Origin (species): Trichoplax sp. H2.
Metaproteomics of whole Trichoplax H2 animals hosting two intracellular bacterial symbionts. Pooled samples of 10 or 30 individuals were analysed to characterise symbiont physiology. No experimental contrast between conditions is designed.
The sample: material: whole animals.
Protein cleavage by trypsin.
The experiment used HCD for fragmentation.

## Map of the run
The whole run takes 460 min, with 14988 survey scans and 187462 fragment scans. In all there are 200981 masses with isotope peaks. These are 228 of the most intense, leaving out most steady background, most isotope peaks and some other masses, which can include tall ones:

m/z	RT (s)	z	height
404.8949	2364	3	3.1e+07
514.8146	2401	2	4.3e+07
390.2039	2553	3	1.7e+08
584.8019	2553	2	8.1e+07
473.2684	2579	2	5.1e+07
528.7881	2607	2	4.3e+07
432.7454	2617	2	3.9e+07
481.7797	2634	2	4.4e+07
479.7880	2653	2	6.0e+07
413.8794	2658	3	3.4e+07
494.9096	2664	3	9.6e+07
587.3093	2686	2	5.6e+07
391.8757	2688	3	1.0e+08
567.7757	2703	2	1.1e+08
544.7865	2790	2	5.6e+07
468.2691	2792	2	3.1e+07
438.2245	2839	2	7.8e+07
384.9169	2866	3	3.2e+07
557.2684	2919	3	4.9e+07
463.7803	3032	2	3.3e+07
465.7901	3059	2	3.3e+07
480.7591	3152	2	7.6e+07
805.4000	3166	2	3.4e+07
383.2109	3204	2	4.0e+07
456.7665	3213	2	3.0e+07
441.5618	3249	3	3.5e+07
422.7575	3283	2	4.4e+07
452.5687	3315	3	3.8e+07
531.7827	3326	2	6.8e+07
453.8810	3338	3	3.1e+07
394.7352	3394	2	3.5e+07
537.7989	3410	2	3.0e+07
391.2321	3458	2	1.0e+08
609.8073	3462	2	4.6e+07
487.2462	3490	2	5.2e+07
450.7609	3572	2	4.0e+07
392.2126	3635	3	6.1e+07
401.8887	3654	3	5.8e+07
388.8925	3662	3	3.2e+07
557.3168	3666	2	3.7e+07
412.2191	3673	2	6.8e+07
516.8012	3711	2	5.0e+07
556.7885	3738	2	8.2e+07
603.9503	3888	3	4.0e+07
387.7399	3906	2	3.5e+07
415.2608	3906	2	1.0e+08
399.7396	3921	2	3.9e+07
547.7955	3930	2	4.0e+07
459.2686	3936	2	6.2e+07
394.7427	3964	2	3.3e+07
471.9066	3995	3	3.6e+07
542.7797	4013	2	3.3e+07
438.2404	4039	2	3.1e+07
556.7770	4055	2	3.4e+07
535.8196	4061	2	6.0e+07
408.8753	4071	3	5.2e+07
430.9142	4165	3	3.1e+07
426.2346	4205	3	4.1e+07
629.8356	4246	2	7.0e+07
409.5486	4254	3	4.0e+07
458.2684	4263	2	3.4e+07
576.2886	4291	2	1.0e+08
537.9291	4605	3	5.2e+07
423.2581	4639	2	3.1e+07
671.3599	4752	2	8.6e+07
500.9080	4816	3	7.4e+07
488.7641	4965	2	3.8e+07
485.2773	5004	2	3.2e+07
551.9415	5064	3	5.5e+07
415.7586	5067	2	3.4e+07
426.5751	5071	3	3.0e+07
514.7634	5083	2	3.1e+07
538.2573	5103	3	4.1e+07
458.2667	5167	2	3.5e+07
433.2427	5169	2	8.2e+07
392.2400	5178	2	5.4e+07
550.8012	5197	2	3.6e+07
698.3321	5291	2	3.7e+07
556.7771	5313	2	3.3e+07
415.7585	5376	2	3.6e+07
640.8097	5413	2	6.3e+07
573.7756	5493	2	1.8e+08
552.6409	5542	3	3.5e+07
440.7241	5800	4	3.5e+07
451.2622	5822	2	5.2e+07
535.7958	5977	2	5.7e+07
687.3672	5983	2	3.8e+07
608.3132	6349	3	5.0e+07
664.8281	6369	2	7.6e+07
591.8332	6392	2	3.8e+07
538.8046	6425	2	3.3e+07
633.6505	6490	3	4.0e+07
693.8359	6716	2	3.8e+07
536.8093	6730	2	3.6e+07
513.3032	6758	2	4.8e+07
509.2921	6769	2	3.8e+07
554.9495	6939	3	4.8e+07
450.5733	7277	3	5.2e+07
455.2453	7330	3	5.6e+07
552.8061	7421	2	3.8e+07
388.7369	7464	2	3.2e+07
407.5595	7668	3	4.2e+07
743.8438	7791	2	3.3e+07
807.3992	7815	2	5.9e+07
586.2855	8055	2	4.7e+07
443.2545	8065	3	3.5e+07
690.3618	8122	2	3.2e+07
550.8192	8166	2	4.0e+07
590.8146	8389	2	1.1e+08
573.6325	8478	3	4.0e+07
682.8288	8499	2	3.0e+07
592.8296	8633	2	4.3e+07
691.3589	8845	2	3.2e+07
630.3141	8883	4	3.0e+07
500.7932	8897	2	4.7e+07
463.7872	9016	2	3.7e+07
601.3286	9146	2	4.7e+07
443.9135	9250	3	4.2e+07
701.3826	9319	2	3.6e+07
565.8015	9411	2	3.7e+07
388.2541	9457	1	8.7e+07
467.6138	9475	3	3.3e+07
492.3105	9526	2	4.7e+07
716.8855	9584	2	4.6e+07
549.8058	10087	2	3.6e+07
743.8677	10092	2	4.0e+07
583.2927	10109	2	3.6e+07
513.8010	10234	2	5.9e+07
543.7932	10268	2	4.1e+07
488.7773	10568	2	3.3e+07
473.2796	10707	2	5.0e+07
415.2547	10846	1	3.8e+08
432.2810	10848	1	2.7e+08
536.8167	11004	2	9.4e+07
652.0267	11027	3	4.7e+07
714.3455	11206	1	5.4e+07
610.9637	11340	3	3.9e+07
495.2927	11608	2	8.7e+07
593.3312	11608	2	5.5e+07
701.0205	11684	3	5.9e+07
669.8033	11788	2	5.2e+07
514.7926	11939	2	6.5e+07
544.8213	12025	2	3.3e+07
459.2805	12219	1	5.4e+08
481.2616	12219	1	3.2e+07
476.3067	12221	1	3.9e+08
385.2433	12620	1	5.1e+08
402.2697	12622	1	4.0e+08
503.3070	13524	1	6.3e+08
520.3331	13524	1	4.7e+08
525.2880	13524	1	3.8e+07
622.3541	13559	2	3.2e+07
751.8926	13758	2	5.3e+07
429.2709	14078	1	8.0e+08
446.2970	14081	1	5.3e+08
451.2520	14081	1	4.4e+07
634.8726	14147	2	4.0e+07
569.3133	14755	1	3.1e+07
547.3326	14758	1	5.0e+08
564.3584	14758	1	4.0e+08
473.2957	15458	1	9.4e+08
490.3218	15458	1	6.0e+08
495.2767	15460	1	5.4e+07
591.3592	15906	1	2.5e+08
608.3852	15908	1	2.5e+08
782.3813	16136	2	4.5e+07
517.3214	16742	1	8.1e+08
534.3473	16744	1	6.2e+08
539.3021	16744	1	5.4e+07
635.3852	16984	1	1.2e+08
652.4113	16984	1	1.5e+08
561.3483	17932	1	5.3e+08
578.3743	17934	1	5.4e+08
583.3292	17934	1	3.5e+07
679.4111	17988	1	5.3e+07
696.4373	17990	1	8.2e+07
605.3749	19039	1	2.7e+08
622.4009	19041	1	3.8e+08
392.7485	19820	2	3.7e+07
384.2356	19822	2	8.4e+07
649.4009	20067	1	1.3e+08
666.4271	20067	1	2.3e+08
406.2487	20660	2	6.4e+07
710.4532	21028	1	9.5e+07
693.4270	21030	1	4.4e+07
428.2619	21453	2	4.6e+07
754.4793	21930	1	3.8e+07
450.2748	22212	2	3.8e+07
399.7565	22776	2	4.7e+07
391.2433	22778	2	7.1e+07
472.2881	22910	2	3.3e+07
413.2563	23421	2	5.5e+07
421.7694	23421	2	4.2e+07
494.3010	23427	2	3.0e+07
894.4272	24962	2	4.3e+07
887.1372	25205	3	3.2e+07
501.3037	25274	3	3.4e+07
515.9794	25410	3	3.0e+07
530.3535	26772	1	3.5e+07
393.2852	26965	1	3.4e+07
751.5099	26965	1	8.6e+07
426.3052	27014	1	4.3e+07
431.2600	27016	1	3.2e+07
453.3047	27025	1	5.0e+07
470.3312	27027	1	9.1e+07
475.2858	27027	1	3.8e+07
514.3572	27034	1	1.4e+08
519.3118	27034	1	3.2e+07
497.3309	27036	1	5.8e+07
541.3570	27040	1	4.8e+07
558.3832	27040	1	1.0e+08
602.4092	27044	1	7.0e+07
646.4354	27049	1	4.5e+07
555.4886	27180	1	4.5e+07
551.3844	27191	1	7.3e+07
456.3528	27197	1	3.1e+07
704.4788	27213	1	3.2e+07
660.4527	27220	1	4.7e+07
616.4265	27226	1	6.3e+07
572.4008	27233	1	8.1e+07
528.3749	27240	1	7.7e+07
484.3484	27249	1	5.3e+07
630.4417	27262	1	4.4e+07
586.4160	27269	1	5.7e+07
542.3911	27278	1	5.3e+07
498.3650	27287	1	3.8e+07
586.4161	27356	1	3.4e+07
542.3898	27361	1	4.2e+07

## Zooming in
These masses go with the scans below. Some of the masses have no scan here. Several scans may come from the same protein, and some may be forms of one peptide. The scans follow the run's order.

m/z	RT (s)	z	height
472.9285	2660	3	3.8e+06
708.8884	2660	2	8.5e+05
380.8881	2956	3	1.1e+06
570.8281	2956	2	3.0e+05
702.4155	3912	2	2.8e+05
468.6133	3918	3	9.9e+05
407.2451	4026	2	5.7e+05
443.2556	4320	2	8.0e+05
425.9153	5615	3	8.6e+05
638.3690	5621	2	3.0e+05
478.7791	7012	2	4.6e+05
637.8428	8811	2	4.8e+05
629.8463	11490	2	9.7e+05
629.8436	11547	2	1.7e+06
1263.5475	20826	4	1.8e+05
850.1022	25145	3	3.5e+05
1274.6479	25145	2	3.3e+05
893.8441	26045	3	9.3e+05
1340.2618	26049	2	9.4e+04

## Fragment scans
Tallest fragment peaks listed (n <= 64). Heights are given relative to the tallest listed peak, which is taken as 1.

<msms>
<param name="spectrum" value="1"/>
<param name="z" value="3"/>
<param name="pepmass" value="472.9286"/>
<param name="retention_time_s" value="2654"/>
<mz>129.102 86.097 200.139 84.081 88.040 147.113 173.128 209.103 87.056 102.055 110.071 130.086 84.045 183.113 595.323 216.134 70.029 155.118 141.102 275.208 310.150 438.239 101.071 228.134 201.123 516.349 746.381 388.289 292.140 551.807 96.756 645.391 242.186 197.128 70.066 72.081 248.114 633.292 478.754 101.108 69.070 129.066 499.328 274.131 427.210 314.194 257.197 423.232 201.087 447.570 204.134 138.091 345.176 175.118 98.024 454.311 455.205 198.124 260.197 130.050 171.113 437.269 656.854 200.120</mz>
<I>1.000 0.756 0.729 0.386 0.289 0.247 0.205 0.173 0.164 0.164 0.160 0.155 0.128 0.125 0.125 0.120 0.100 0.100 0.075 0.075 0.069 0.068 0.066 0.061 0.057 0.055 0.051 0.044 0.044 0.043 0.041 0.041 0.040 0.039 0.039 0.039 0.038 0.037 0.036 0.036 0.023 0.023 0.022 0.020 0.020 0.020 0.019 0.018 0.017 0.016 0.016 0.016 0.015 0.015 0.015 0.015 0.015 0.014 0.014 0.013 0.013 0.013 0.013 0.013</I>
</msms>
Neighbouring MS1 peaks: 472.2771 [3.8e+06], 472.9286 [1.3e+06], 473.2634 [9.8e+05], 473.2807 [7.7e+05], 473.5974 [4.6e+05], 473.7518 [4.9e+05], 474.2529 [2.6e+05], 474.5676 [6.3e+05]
Peptide: NISKEEAEQLKK
Confidence: near certain, 99%
Other possibilities: nothing close
Matched peaks: 147.113: y1 +K, 275.208: y2 +K, 388.289: y3 +L, 516.349: y4 +Q, 645.391: y5 +E, 551.807: y9^2+, 595.323: y10^2+ +S, 228.134: b2 +NI, 129.102: y1-18, 130.086: y1-17, 257.197: y2-18, 499.328: y4-17, 314.194: y5-18^2+, 478.754: y8-18^2+, 87.056: a1, 200.139: a2, 345.176: SKE internal, 84.045: imm. E-18, 84.081: imm. K-17, 86.097: imm. L/I, 101.071: imm. Q, 101.108: imm. K, 102.055: imm. E

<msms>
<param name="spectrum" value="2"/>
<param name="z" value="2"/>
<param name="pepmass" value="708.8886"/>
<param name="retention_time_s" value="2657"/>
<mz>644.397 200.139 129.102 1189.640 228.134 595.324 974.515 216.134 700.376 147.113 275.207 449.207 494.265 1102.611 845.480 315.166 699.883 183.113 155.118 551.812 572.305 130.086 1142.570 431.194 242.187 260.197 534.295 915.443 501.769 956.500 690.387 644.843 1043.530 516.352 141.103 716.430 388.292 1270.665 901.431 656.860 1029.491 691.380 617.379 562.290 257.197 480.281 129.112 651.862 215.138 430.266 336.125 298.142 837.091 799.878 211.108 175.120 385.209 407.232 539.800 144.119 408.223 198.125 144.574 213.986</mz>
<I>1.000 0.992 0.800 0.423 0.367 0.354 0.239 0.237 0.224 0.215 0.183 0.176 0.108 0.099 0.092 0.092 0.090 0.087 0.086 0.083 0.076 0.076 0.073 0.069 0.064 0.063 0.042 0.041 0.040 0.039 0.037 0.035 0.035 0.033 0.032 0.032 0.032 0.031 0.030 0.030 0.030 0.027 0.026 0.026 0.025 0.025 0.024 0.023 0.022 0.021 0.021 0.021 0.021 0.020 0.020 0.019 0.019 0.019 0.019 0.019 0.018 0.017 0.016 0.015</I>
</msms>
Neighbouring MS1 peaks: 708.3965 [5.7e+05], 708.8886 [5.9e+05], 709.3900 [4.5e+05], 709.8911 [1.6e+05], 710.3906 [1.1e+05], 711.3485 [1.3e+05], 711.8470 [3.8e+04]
The same neutral mass as scan 1, at another charge and at about the same time. The peaks in common include that scan's b2, y1, y2, y3, y4, y9^2+ and y10^2+.
Peptide: NISKEEAEQLKK
Confidence: near certain, 99%
Other possibilities: nothing close
Matched peaks: 147.113: y1 +K, 275.207: y2 +K, 388.292: y3 +L, 516.352: y4 +Q, 716.430: y6 +AE, 845.480: y7 +E, 974.515: y8 +E, 1102.611: y9 +K, 551.812: y9^2+, 1189.640: y10 +S, 595.324: y10^2+, 651.862: y11^2+ +I, 228.134: b2 +NI, 315.166: b3 +S, 572.305: b5 +KE, 901.431: b8 +EAE, 1029.491: b9 +Q, 1142.570: b10 +L, 1270.665: b11 +K, 129.102: y1-18, 130.086: y1-17, 257.197: y2-18, 956.500: y8-18, 211.108: b2-17, 298.142: b3-17, 200.139: a2, 699.883: p-18^2+, 700.376: p-17^2+, 198.125: SK-18 internal, 216.134: SK internal, 242.187: LK internal

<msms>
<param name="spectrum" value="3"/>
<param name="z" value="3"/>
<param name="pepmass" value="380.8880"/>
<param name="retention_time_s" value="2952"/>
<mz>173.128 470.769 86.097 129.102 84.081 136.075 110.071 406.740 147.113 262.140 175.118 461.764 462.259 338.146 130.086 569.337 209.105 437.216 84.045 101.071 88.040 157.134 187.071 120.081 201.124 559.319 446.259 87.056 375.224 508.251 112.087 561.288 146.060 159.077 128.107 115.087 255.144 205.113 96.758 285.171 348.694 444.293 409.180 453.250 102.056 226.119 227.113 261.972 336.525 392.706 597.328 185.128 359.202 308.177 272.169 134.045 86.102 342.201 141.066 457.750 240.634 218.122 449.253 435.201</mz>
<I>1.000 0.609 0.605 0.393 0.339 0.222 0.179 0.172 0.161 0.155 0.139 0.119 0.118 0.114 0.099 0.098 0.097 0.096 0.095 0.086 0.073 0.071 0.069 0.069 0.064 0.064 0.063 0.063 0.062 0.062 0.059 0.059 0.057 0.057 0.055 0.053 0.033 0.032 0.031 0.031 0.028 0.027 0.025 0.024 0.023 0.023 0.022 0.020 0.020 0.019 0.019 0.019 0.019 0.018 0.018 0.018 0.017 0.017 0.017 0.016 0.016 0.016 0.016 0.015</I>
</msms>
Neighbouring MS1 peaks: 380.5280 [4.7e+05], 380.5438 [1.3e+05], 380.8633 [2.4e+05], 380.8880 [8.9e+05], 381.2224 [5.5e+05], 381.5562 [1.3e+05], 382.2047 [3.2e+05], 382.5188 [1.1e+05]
Peptide: SIQSRPISPR
Confidence: near certain, 99%
Other possibilities: nothing close
Matched peaks: 175.118: y1 +R, 272.169: y2 +P, 359.202: y3 +S, 569.337: y5 +PI, 285.171: y5^2+, 406.740: y7^2+ +SR, 470.769: y8^2+ +Q, 201.124: b2 +SI, 255.144: y2-17, 461.764: y8-18^2+, 462.259: y8-17^2+, 173.128: a2, 84.045: imm. Q-17, 86.097: imm. L/I, 101.071: imm. Q, 112.087: imm. R-17

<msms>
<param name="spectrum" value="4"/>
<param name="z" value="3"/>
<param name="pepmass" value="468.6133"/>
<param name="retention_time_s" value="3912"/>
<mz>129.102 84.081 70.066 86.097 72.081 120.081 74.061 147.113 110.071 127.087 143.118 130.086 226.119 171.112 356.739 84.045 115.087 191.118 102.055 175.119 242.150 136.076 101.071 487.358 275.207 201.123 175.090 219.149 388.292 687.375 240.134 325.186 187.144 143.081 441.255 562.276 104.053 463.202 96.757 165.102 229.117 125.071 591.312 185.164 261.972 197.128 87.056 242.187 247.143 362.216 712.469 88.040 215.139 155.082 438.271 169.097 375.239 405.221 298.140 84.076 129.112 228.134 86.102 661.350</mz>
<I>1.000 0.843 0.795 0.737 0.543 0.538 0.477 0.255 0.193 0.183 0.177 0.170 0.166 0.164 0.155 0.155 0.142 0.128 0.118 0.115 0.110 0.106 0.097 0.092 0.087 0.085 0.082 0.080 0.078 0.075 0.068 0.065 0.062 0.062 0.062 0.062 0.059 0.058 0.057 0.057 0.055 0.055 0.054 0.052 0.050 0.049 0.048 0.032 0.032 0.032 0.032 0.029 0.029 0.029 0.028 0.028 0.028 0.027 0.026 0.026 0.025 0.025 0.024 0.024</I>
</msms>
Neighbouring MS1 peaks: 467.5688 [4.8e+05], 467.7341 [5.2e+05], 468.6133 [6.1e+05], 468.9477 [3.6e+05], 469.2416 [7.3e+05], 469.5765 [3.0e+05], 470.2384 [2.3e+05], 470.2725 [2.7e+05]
Peptide: KFVESTPQVIKK
Confidence: near certain, 99%
Other possibilities: nothing close
Matched peaks: 147.113: y1 +K, 74.061: y1^2+, 275.207: y2 +K, 388.292: y3 +I, 487.358: y4 +V, 712.469: y6 +PQ, 356.739: y6^2+, 375.239: b3 +KFV, 591.312: b5 +ES, 129.102: y1-18, 130.086: y1-17, 201.123: VE-28 internal, 219.149: FV-28 internal, 226.119: PQ internal, 228.134: QV internal, 229.117: VE internal, 242.187: IK internal, 247.143: FV internal, 325.186: PQV internal, 438.271: PQVI internal, 70.066: imm. P, 72.081: imm. V, 84.045: imm. E-18, 84.081: imm. K-17, 86.097: imm. L/I, 101.071: imm. Q, 102.055: imm. E, 120.081: imm. F

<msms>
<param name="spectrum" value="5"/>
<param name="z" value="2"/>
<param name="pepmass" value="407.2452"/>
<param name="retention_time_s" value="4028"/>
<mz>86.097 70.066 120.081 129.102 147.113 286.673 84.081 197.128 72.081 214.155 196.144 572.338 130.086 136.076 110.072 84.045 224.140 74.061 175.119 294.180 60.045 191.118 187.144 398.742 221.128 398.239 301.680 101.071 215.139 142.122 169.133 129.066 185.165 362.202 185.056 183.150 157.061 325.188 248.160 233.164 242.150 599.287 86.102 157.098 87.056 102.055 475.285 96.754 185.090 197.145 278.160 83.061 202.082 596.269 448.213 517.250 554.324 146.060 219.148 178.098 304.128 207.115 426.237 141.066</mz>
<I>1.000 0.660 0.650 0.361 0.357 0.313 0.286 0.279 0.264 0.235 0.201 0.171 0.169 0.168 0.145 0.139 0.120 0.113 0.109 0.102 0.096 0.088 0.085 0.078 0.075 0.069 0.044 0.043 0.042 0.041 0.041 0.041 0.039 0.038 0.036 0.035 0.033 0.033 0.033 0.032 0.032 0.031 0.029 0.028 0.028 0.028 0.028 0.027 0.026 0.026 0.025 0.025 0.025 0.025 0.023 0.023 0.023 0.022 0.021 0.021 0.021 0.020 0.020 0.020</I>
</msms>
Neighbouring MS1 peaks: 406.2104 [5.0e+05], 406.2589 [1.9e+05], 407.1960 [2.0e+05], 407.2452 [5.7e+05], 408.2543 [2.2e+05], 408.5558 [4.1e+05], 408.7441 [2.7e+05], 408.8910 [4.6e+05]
Peptide: QLPLNTK
Confidence: very likely, 95%
Other possibilities: nothing close
Matched peaks: 147.113: y1 +K, 248.160: y2 +T, 362.202: y3 +N, 475.285: y4 +L, 572.338: y5 +P, 286.673: y5^2+, 242.150: b2 +QL, 129.102: y1-18, 130.086: y1-17, 554.324: y5-18, 278.160: y5-17^2+, 224.140: b2-18, 101.071: a1, 214.155: a2, 398.239: p-18^2+, 325.188: PLN internal, 426.237: PLNT internal, 70.066: imm. P, 74.061: imm. T, 84.045: imm. Q-17, 84.081: imm. K-17, 86.097: imm. L/I, 87.056: imm. N

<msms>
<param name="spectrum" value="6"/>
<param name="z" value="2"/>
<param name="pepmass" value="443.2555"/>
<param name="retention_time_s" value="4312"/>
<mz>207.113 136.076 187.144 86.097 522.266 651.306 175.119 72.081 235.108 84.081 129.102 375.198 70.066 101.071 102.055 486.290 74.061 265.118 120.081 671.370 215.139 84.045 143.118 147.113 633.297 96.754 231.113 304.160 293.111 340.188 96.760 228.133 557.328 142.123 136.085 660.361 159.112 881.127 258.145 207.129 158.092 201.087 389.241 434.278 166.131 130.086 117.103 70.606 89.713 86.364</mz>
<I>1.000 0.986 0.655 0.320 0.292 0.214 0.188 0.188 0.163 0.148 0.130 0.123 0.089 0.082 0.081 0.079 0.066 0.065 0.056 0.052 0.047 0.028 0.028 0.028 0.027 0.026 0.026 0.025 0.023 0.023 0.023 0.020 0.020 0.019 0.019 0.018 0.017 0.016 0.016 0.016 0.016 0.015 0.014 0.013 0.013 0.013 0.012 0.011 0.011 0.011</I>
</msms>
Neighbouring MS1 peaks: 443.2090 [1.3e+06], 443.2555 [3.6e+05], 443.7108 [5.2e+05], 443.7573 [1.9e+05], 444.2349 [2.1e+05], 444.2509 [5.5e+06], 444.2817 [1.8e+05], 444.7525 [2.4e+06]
Peptide: TINAPLEK
Confidence: near certain, 99%
Other possibilities: nothing close
Matched peaks: 147.113: y1 +K, 389.241: y3 +LE, 486.290: y4 +P, 557.328: y5 +A, 671.370: y6 +N, 215.139: b2 +TI, 129.102: y1-18, 130.086: y1-17, 258.145: y2-18, 74.061: a1, 187.144: a2, 340.188: PLE internal, 70.066: imm. P, 84.045: imm. E-18, 84.081: imm. K-17, 86.097: imm. L/I, 102.055: imm. E

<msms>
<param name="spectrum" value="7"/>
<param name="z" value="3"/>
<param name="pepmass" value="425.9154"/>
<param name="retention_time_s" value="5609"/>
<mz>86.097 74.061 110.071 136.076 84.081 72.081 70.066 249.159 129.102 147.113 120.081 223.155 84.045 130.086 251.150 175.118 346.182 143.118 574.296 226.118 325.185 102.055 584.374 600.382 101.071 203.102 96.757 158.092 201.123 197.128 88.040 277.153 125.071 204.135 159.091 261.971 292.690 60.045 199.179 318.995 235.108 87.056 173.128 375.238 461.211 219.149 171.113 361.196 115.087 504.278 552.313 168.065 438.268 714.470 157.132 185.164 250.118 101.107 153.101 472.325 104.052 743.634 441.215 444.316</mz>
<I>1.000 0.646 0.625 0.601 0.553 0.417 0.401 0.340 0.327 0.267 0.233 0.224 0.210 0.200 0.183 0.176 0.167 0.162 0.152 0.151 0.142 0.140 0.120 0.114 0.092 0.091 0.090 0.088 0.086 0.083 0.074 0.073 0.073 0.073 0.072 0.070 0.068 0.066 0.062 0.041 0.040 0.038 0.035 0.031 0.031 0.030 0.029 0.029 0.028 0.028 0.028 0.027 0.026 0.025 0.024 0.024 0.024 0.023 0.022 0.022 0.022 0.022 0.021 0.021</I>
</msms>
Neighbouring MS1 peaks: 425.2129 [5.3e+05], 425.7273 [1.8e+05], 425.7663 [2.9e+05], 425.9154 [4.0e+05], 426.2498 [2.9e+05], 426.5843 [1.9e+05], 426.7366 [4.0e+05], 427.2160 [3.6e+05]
Compared with scan 4, the neutral mass is about 128.09 Da lighter. Shared peaks include that scan's b3, y1 and y1^2+. Shifted by that mass, divided by the ion's charge: that scan's y6 to 584.374 (y5 here), y6^2+ to 292.690 (y5^2+ here).
Peptide: KFVESTPQVIK
Confidence: likely, 75%
Other possibilities: something else, long shot, 25%
Matched peaks: 147.113: y1 +K, 74.061: y1^2+, 584.374: y5, 292.690: y5^2+, 375.238: b3 +KFV, 504.278: b4 +E, 129.102: y1-18, 130.086: y1-17, 101.107: a1, 325.185: PQV internal, 438.268: PQVI internal, 60.045: imm. S, 70.066: imm. P, 72.081: imm. V, 84.045: imm. E-18, 84.081: imm. K-17, 86.097: imm. L/I, 101.071: imm. Q, 102.055: imm. E, 120.081: imm. F

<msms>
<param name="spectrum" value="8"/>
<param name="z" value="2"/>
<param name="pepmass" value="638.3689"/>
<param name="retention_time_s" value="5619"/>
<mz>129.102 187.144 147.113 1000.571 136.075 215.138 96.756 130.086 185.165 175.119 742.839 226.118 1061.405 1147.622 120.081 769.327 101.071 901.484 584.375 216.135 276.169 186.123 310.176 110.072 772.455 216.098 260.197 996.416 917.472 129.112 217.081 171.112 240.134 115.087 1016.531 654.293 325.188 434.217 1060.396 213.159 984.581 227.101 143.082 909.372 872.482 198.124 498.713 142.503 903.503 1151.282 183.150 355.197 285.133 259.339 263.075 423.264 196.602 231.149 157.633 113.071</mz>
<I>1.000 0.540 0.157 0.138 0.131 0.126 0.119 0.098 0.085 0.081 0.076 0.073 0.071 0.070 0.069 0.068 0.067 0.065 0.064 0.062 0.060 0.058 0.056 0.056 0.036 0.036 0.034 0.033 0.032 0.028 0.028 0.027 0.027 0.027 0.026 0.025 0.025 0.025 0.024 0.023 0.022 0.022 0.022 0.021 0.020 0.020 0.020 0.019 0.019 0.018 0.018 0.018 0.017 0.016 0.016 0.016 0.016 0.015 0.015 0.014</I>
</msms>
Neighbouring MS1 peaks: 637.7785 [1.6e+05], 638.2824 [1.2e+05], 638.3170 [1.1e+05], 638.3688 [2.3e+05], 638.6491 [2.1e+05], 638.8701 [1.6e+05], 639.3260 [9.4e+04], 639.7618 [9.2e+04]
Compared with scan 4, this peptide measures about 128.09 Da lighter. The peaks in common include scan 4's y1. Moved by the same mass: that scan's y3 to 260.197 (y2 here), y6 to 584.375 (y5 here).
Peptide: KFVESTPQVIK
Confidence: near certain, 99%
Other possibilities: nothing close
Matched peaks: 147.113: y1 +K, 260.197: y2 +I, 584.375: y5 +PQV, 772.455: y7 +ST, 901.484: y8 +E, 1000.571: y9 +V, 1147.622: y10 +F, 276.169: b2 +KF, 917.472: b8, 1016.531: b9 +V, 129.102: y1-18, 130.086: y1-17, 325.188: PQV internal, 101.071: imm. Q, 120.081: imm. F

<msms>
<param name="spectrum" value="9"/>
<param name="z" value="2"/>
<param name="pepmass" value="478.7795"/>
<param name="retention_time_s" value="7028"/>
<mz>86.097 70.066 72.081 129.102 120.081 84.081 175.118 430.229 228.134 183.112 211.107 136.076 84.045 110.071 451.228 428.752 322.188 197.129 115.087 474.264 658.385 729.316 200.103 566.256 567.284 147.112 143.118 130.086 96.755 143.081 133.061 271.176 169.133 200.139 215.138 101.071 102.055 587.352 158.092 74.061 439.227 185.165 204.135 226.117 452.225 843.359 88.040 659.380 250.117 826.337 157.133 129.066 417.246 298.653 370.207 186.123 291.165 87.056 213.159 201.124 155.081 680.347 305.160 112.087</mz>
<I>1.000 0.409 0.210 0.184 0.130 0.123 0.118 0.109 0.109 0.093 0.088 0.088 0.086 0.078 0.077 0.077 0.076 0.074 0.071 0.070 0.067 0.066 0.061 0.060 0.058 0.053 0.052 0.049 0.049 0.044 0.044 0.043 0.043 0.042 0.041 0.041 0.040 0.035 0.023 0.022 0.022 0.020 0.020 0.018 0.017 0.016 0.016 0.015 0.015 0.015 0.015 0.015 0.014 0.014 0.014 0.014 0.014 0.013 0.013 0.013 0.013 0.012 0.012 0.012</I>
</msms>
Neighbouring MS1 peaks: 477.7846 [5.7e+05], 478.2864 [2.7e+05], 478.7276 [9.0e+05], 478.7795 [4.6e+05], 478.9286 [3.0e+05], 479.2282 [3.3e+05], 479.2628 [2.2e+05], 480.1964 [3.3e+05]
Peptide: AAGVAIGLER
Confidence: near certain, 99%
Other possibilities: nothing close
Matched peaks: 175.118: y1 +R, 417.246: y3 +LE, 474.264: y4 +G, 587.352: y5 +I, 658.385: y6 +A, 143.081: b2 +AA, 200.103: b3 +G, 370.207: b5 +VA, 158.092: y1-17, 115.087: a2, 72.081: imm. V, 84.045: imm. E-18, 86.097: imm. L/I, 102.055: imm. E, 112.087: imm. R-17
Another precursor seems to contribute: LNYDEFR, 2+, precursor 478.73. Ions: 228.134: b2, 322.188: y2, 451.228: y3, 566.256: y4, 729.316: y5, 843.359: y6

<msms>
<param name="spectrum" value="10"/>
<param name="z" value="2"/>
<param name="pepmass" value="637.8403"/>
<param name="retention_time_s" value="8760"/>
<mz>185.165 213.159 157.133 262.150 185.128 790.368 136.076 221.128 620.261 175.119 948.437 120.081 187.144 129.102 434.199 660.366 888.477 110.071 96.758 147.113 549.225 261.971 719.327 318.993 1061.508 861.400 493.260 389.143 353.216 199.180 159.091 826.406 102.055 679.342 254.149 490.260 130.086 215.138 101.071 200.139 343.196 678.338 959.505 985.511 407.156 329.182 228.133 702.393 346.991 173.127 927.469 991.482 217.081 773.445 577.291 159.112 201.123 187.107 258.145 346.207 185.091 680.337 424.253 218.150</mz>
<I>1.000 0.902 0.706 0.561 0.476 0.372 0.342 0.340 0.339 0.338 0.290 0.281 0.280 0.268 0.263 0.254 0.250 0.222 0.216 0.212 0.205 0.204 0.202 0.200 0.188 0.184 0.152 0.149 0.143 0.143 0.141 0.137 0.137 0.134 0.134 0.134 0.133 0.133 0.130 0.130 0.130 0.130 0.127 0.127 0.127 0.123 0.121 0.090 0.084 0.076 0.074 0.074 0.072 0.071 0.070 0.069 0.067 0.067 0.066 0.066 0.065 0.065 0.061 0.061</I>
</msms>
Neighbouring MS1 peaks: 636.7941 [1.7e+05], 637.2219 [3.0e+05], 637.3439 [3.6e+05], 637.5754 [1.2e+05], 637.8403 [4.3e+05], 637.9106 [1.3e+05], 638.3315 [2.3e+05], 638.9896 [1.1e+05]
Peptide: ALVDGM[Oxidation]NLVQAK
Confidence: very likely, 90%
Other possibilities: nothing close
Matched peaks: 147.113: y1 +K, 218.150: y2 +A, 346.207: y3 +Q, 991.482: y9, 185.128: b2 +AL, 129.102: y1-18, 130.086: y1-17, 200.139: y2-18, 201.123: y2-17, 329.182: y3-17, 157.133: a2, 101.071: imm. Q

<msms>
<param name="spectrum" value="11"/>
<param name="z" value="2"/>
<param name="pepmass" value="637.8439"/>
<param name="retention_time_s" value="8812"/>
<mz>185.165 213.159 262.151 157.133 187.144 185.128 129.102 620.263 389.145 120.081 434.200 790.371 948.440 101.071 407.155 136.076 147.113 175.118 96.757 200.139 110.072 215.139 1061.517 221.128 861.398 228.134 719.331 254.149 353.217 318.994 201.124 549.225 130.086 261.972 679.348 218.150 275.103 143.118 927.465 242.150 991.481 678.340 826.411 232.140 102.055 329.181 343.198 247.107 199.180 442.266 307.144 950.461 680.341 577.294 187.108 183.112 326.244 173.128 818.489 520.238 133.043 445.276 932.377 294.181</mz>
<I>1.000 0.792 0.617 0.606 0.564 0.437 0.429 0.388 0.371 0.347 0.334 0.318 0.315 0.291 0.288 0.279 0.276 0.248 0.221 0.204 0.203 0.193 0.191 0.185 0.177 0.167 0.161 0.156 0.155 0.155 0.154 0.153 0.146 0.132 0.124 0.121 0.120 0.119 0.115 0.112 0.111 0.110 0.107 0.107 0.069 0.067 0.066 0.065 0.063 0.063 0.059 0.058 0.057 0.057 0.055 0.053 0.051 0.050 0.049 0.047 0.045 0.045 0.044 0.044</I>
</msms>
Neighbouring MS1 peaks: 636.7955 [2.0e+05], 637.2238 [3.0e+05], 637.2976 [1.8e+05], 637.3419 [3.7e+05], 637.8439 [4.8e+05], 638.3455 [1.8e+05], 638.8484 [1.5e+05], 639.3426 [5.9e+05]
Same precursor as scan 10. Recurring here: that scan's b2, y1, y2 and y9.
Peptide: ALVDGM[Oxidation]NLVQAK
Confidence: very likely, 90%
Other possibilities: nothing close
Matched peaks: 147.113: y1 +K, 218.150: y2 +A, 445.276: y4 +VQ, 991.481: y9, 185.128: b2 +AL, 129.102: y1-18, 130.086: y1-17, 200.139: y2-18, 201.124: y2-17, 329.181: y3-17, 157.133: a2, 101.071: imm. Q

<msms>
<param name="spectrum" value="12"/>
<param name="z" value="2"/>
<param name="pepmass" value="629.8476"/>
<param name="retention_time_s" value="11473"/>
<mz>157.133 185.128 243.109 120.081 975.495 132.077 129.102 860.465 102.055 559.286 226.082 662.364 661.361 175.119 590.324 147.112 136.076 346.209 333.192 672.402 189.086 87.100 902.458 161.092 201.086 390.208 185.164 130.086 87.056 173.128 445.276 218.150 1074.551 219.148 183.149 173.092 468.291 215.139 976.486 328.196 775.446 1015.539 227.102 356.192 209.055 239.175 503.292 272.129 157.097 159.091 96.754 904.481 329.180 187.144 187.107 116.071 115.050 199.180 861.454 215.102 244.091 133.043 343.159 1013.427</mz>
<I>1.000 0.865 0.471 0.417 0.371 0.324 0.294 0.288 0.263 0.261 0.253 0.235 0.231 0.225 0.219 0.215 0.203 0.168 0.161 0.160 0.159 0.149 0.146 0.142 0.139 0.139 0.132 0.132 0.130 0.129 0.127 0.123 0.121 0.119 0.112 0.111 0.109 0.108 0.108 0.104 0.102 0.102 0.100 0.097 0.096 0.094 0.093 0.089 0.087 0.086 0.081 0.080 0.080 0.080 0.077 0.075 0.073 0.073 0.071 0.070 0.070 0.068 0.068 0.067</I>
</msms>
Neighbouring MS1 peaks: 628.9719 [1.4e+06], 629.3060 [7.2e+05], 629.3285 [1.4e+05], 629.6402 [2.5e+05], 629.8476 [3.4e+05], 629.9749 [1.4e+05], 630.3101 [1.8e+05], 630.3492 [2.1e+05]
Compared with scan 10, the neutral mass is about 15.99 Da lighter. Recurring here: scan 10's b2, y1, y2 and y3. Shifted by that mass: that scan's y9 to 975.495.
Peptide: ALVDGMNLVQAK
Confidence: near certain, 99%
Other possibilities: nothing close
Matched peaks: 147.112: y1 +K, 218.150: y2 +A, 346.209: y3 +Q, 445.276: y4 +V, 672.402: y6 +NL, 860.465: y8 +GM, 975.495: y9 +D, 1074.551: y10 +V, 185.128: b2 +AL, 129.102: y1-18, 130.086: y1-17, 329.180: y3-17, 328.196: y6-17^2+, 157.133: a2, 87.056: imm. N
Another precursor seems to contribute: NQLTELPEWK, 2+, precursor 629.33. Ions: 243.109: b2, 333.192: y2, 356.192: b3, 559.286: y4, 902.458: y7, 1015.539: y8

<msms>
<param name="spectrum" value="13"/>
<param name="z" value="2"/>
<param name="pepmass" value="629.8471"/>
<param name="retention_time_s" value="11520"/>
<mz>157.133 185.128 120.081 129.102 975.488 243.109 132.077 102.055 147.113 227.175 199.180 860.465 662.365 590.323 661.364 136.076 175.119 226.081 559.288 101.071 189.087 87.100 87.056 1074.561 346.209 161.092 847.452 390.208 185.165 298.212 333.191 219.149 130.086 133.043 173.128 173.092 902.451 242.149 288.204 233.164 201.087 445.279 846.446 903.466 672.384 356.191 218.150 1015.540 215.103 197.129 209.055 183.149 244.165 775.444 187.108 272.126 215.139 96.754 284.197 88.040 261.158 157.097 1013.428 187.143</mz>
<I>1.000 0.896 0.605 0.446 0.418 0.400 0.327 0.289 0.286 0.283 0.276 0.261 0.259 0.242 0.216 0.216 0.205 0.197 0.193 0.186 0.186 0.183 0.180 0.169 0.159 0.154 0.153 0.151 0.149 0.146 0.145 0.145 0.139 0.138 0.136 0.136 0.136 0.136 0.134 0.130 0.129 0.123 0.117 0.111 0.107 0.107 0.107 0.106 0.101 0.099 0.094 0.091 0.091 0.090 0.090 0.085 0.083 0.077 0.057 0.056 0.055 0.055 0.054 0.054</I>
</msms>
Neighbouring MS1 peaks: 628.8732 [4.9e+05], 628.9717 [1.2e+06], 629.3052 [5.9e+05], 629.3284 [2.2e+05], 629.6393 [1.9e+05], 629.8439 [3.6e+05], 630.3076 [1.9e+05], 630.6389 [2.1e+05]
Same precursor as scan 12. The peaks in common include scan 12's b2, y1, y2, y3, y4, y8, y9 and y10.
Peptide: ALVDGMNLVQAK
Confidence: near certain, 99%
Other possibilities: nothing close
Matched peaks: 147.113: y1 +K, 218.150: y2 +A, 346.209: y3 +Q, 445.279: y4 +V, 860.465: y8, 975.488: y9 +D, 1074.561: y10 +V, 185.128: b2 +AL, 284.197: b3 +V, 129.102: y1-18, 130.086: y1-17, 157.133: a2, 272.126: VDG internal, 87.056: imm. N, 88.040: imm. D, 101.071: imm. Q

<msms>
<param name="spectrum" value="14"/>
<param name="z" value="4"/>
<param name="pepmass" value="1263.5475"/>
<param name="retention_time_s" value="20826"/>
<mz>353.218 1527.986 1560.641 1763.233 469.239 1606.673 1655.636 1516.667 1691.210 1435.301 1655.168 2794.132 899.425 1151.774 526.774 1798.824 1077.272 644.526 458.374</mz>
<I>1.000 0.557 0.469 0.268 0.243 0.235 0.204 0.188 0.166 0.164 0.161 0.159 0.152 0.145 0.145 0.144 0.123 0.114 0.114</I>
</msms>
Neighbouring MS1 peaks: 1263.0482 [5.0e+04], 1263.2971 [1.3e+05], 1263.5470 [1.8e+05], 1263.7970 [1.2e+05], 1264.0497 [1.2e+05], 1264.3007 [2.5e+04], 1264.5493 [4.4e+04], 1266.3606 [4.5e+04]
Peptide: unassigned

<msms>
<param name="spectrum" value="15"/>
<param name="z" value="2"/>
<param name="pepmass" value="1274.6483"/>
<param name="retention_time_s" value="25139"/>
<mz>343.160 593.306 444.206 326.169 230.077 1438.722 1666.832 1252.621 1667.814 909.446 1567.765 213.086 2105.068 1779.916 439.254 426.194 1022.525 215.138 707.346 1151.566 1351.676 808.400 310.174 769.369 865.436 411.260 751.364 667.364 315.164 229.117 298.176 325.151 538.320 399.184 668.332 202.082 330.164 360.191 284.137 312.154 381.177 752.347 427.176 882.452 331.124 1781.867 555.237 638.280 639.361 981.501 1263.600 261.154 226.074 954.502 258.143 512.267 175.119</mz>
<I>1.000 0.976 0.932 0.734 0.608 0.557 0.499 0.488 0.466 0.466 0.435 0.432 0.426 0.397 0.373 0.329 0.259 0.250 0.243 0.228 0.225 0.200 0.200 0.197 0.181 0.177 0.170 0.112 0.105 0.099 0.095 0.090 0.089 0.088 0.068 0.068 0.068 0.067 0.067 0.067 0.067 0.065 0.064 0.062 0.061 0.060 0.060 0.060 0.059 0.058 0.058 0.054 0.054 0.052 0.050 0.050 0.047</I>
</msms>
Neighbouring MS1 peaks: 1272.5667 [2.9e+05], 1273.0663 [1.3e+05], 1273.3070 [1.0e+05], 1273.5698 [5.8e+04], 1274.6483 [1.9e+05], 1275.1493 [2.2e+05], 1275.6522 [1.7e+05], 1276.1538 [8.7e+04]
Peptide: NDLTPDIIVESVTEITTNPWYK
Confidence: near certain, 99%
Other possibilities: nothing close
Matched peaks: 310.174: y2 +YK, 593.306: y4 +PW, 707.346: y5 +N, 808.400: y6 +T, 909.446: y7 +T, 1022.525: y8 +I, 1151.566: y9 +E, 1252.621: y10 +T, 1351.676: y11 +V, 1438.722: y12 +S, 1567.765: y13 +E, 1666.832: y14 +V, 1779.916: y15 +I, 2105.068: y18 +PDI, 230.077: b2 +ND, 343.160: b3 +L, 444.206: b4 +T, 769.369: b7 +PDI, 882.452: b8 +I, 325.151: b3-18, 426.194: b4-18, 427.176: b4-17, 638.280: b6-18, 751.364: b7-18, 752.347: b7-17, 865.436: b8-17, 202.082: a2, 315.164: a3, 213.086: PD internal, 215.138: LT internal, 229.117: DL internal, 284.137: PW internal, 312.154: DLT-18 internal, 326.169: PDI internal, 330.164: DLT internal, 439.254: PDII internal, 538.320: PDIIV internal, 667.364: PDIIVE internal

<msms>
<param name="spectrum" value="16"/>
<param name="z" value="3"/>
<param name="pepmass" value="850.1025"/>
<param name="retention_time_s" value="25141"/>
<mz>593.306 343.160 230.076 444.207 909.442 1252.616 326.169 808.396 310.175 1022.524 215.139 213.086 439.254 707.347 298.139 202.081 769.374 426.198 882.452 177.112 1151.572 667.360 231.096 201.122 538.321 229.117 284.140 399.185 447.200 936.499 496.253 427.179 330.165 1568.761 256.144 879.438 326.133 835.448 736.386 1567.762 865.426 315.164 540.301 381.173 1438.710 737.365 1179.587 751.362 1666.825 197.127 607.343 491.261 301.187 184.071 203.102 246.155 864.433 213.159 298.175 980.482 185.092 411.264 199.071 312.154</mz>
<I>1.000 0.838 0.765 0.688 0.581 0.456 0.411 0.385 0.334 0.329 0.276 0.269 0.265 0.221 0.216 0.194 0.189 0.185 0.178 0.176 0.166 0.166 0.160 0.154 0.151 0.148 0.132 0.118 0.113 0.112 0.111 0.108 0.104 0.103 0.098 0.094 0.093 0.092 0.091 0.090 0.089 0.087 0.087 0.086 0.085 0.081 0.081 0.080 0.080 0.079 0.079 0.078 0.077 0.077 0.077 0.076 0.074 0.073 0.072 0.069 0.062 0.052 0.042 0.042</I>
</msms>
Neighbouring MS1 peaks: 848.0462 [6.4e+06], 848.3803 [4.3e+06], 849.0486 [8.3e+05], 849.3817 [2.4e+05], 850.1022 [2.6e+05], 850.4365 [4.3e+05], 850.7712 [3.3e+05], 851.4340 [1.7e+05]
Same neutral mass as scan 15, in a different charge state and at about the same time. The peaks in common include that scan's y6, y7, y8, y9, y10, y12, y13 and y14.
Peptide: NDLTPDIIVESVTEITTNPWYK
Confidence: near certain, 99%
Other possibilities: nothing close
Matched peaks: 310.175: y2 +YK, 496.253: y3 +W, 593.306: y4 +P, 707.347: y5 +N, 808.396: y6 +T, 909.442: y7 +T, 1022.524: y8 +I, 1151.572: y9 +E, 1252.616: y10 +T, 1438.710: y12 +SV, 1567.762: y13 +E, 1666.825: y14 +V, 230.076: b2 +ND, 343.160: b3 +L, 444.207: b4 +T, 769.374: b7 +PDI, 882.452: b8 +I, 326.133: b3-17, 426.198: b4-18, 427.179: b4-17, 751.362: b7-18, 865.426: b8-17, 1179.587: b11-18, 202.081: a2, 315.164: a3, 185.092: PD-28 internal, 197.127: LT-18 internal, 201.122: VT internal, 203.102: TT internal, 213.086: PD internal, 213.159: IV internal, 215.139: LT internal, 229.117: DL internal, 231.096: TE internal, 256.144: PW-28 internal, 284.140: PW internal, 312.154: DLT-18 internal, 326.169: PDI internal, 330.165: DLT internal, 439.254: PDII internal, 447.200: PWY internal, 538.321: PDIIV internal, 667.360: PDIIVE internal, 1568.761: y13 isotope

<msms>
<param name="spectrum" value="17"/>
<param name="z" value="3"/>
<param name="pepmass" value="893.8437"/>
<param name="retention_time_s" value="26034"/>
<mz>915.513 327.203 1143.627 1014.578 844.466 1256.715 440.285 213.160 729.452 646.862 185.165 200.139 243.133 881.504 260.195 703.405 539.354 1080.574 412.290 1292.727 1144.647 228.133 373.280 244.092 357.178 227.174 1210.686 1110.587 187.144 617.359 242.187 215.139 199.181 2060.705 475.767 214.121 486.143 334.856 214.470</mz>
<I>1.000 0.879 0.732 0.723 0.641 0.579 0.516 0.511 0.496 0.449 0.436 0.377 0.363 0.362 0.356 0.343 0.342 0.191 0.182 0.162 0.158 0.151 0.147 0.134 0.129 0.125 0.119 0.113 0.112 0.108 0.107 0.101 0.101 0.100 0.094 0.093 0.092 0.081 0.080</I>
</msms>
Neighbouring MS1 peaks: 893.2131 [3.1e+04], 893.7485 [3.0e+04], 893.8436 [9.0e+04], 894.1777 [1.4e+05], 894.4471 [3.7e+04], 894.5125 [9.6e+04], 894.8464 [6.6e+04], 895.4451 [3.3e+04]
Peptide: IVNIVDNISQLTILEVADLNELLK
Confidence: near certain, 99%
Other possibilities: nothing close
Matched peaks: 260.195: y2 +LK, 373.280: y3 +L, 187.144: y3^2+, 729.452: y6 +LNE, 844.466: y7 +D, 915.513: y8 +A, 1014.578: y9 +V, 1143.627: y10 +E, 1256.715: y11 +L, 213.160: b2 +IV, 327.203: b3 +N, 440.285: b4 +I, 539.354: b5 +V, 881.504: b8 +DNI, 242.187: y2-18, 1292.727: b12-18, 185.165: a2, 412.290: a4, 199.181: IL-28 internal, 200.139: NI-28 internal, 215.139: LT internal, 227.174: IL internal, 228.133: NI internal, 243.133: LE internal, 244.092: NE internal, 357.178: LNE internal

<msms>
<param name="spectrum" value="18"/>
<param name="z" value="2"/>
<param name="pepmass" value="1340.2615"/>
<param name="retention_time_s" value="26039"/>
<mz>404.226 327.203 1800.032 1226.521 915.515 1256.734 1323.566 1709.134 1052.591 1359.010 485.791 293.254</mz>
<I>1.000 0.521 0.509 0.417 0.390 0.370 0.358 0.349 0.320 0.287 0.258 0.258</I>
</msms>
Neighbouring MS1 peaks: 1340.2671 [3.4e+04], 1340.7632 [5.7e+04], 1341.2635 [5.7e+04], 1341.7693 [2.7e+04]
Same neutral mass as scan 17, at another charge and at about the same time. Recurring here: that scan's b3, y8 and y11.
Peptide: IVNIVDNISQLTILEVADLNELLK
Confidence: toss-up, 60%
Other possibilities: something else, toss-up, 40%
Matched peaks: 915.515: y8, 1256.734: y11 +LEV, 327.203: b3 +IVN

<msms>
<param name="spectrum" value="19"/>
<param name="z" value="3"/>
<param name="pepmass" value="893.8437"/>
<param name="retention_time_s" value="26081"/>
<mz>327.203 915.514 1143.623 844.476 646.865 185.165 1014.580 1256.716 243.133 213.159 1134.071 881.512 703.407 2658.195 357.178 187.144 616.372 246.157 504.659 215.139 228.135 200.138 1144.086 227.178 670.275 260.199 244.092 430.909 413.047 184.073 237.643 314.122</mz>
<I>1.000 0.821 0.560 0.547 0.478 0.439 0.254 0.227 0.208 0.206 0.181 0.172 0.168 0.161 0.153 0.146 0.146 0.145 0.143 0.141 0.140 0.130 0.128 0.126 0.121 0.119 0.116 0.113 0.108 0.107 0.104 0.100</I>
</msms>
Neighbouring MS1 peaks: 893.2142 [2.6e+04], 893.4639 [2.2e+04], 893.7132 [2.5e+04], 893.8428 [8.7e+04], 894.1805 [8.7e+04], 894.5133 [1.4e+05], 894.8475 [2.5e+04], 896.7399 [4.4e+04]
Same precursor as scan 17. Shared peaks include that scan's b8, y2, y3^2+, y7, y8, y9, y10 and y11.
Peptide: IVNIVDNISQLTILEVADLNELLK
Confidence: very likely, 90%
Other possibilities: nothing close
Matched peaks: 260.199: y2 +LK, 187.144: y3^2+ +L, 616.372: y5 +NE, 844.476: y7 +DL, 915.514: y8 +A, 1014.580: y9 +V, 1143.623: y10 +E, 1256.716: y11 +L, 213.159: b2 +IV, 327.203: b3 +N, 881.512: b8, 185.165: a2, 200.138: NI-28 internal, 215.139: LT internal, 228.135: NI internal, 243.133: LE internal, 244.092: NE internal, 357.178: LNE internal

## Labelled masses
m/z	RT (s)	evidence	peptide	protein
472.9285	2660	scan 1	NISKEEAEQLKK	39S ribosomal protein L12, mitochondrial (B3RMP0)
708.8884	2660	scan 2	NISKEEAEQLKK	39S ribosomal protein L12, mitochondrial (B3RMP0)
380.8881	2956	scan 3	SIQSRPISPR	UDP-glucuronosyltransferase (B3RST3)
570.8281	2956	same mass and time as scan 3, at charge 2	SIQSRPISPR	UDP-glucuronosyltransferase (B3RST3)
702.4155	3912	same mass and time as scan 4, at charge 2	KFVESTPQVIKK	39S ribosomal protein L12, mitochondrial (B3RMP0)
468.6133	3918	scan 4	KFVESTPQVIKK	39S ribosomal protein L12, mitochondrial (B3RMP0)
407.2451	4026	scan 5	QLPLNTK	Galactose mutarotase N-terminal barrel domain-containing protein (B3RN27)
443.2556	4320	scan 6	TINAPLEK	Galactose mutarotase N-terminal barrel domain-containing protein (B3RN27)
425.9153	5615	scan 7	KFVESTPQVIK (uncertain)	39S ribosomal protein L12, mitochondrial (B3RMP0), if the peptide is right
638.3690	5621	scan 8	KFVESTPQVIK	39S ribosomal protein L12, mitochondrial (B3RMP0)
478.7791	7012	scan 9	AAGVAIGLER	UDP-glucuronosyltransferase (B3RST3)
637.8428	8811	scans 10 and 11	ALVDGM[Oxidation]NLVQAK	39S ribosomal protein L12, mitochondrial (B3RMP0)
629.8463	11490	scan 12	ALVDGMNLVQAK	39S ribosomal protein L12, mitochondrial (B3RMP0)
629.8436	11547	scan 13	ALVDGMNLVQAK	39S ribosomal protein L12, mitochondrial (B3RMP0)
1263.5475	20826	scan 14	no label	-
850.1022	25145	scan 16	NDLTPDIIVESVTEITTNPWYK	UDP-glucuronosyltransferase (B3RST3)
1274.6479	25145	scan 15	NDLTPDIIVESVTEITTNPWYK	UDP-glucuronosyltransferase (B3RST3)
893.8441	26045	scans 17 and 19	IVNIVDNISQLTILEVADLNELLK	39S ribosomal protein L12, mitochondrial (B3RMP0)
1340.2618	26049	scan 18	IVNIVDNISQLTILEVADLNELLK (uncertain)	39S ribosomal protein L12, mitochondrial (B3RMP0), if the peptide is right

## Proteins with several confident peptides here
- Scans 1, 2, 4, 8, 10, 11, 12, 13, 17 and 19: 5 peptides of 39S ribosomal protein L12, mitochondrial (TRIADDRAFT_20666, B3RMP0, Trichoplax adhaerens). These scans cover residues 19-42 and 99-134 of its 146 residues. Scans 7 and 18 may belong here too.
- Scans 3, 9, 15 and 16: 3 peptides of UDP-glucuronosyltransferase (TRIADDRAFT_13360, B3RST3, Trichoplax adhaerens). These scans cover residues 313-344 and 353-362 of its 372 residues.
- Scans 5 and 6: 2 peptides of Galactose mutarotase N-terminal barrel domain-containing protein (TRIADDRAFT_21692, B3RN27, Trichoplax adhaerens). These scans cover residues 405-411 and 653-660 of its 716 residues.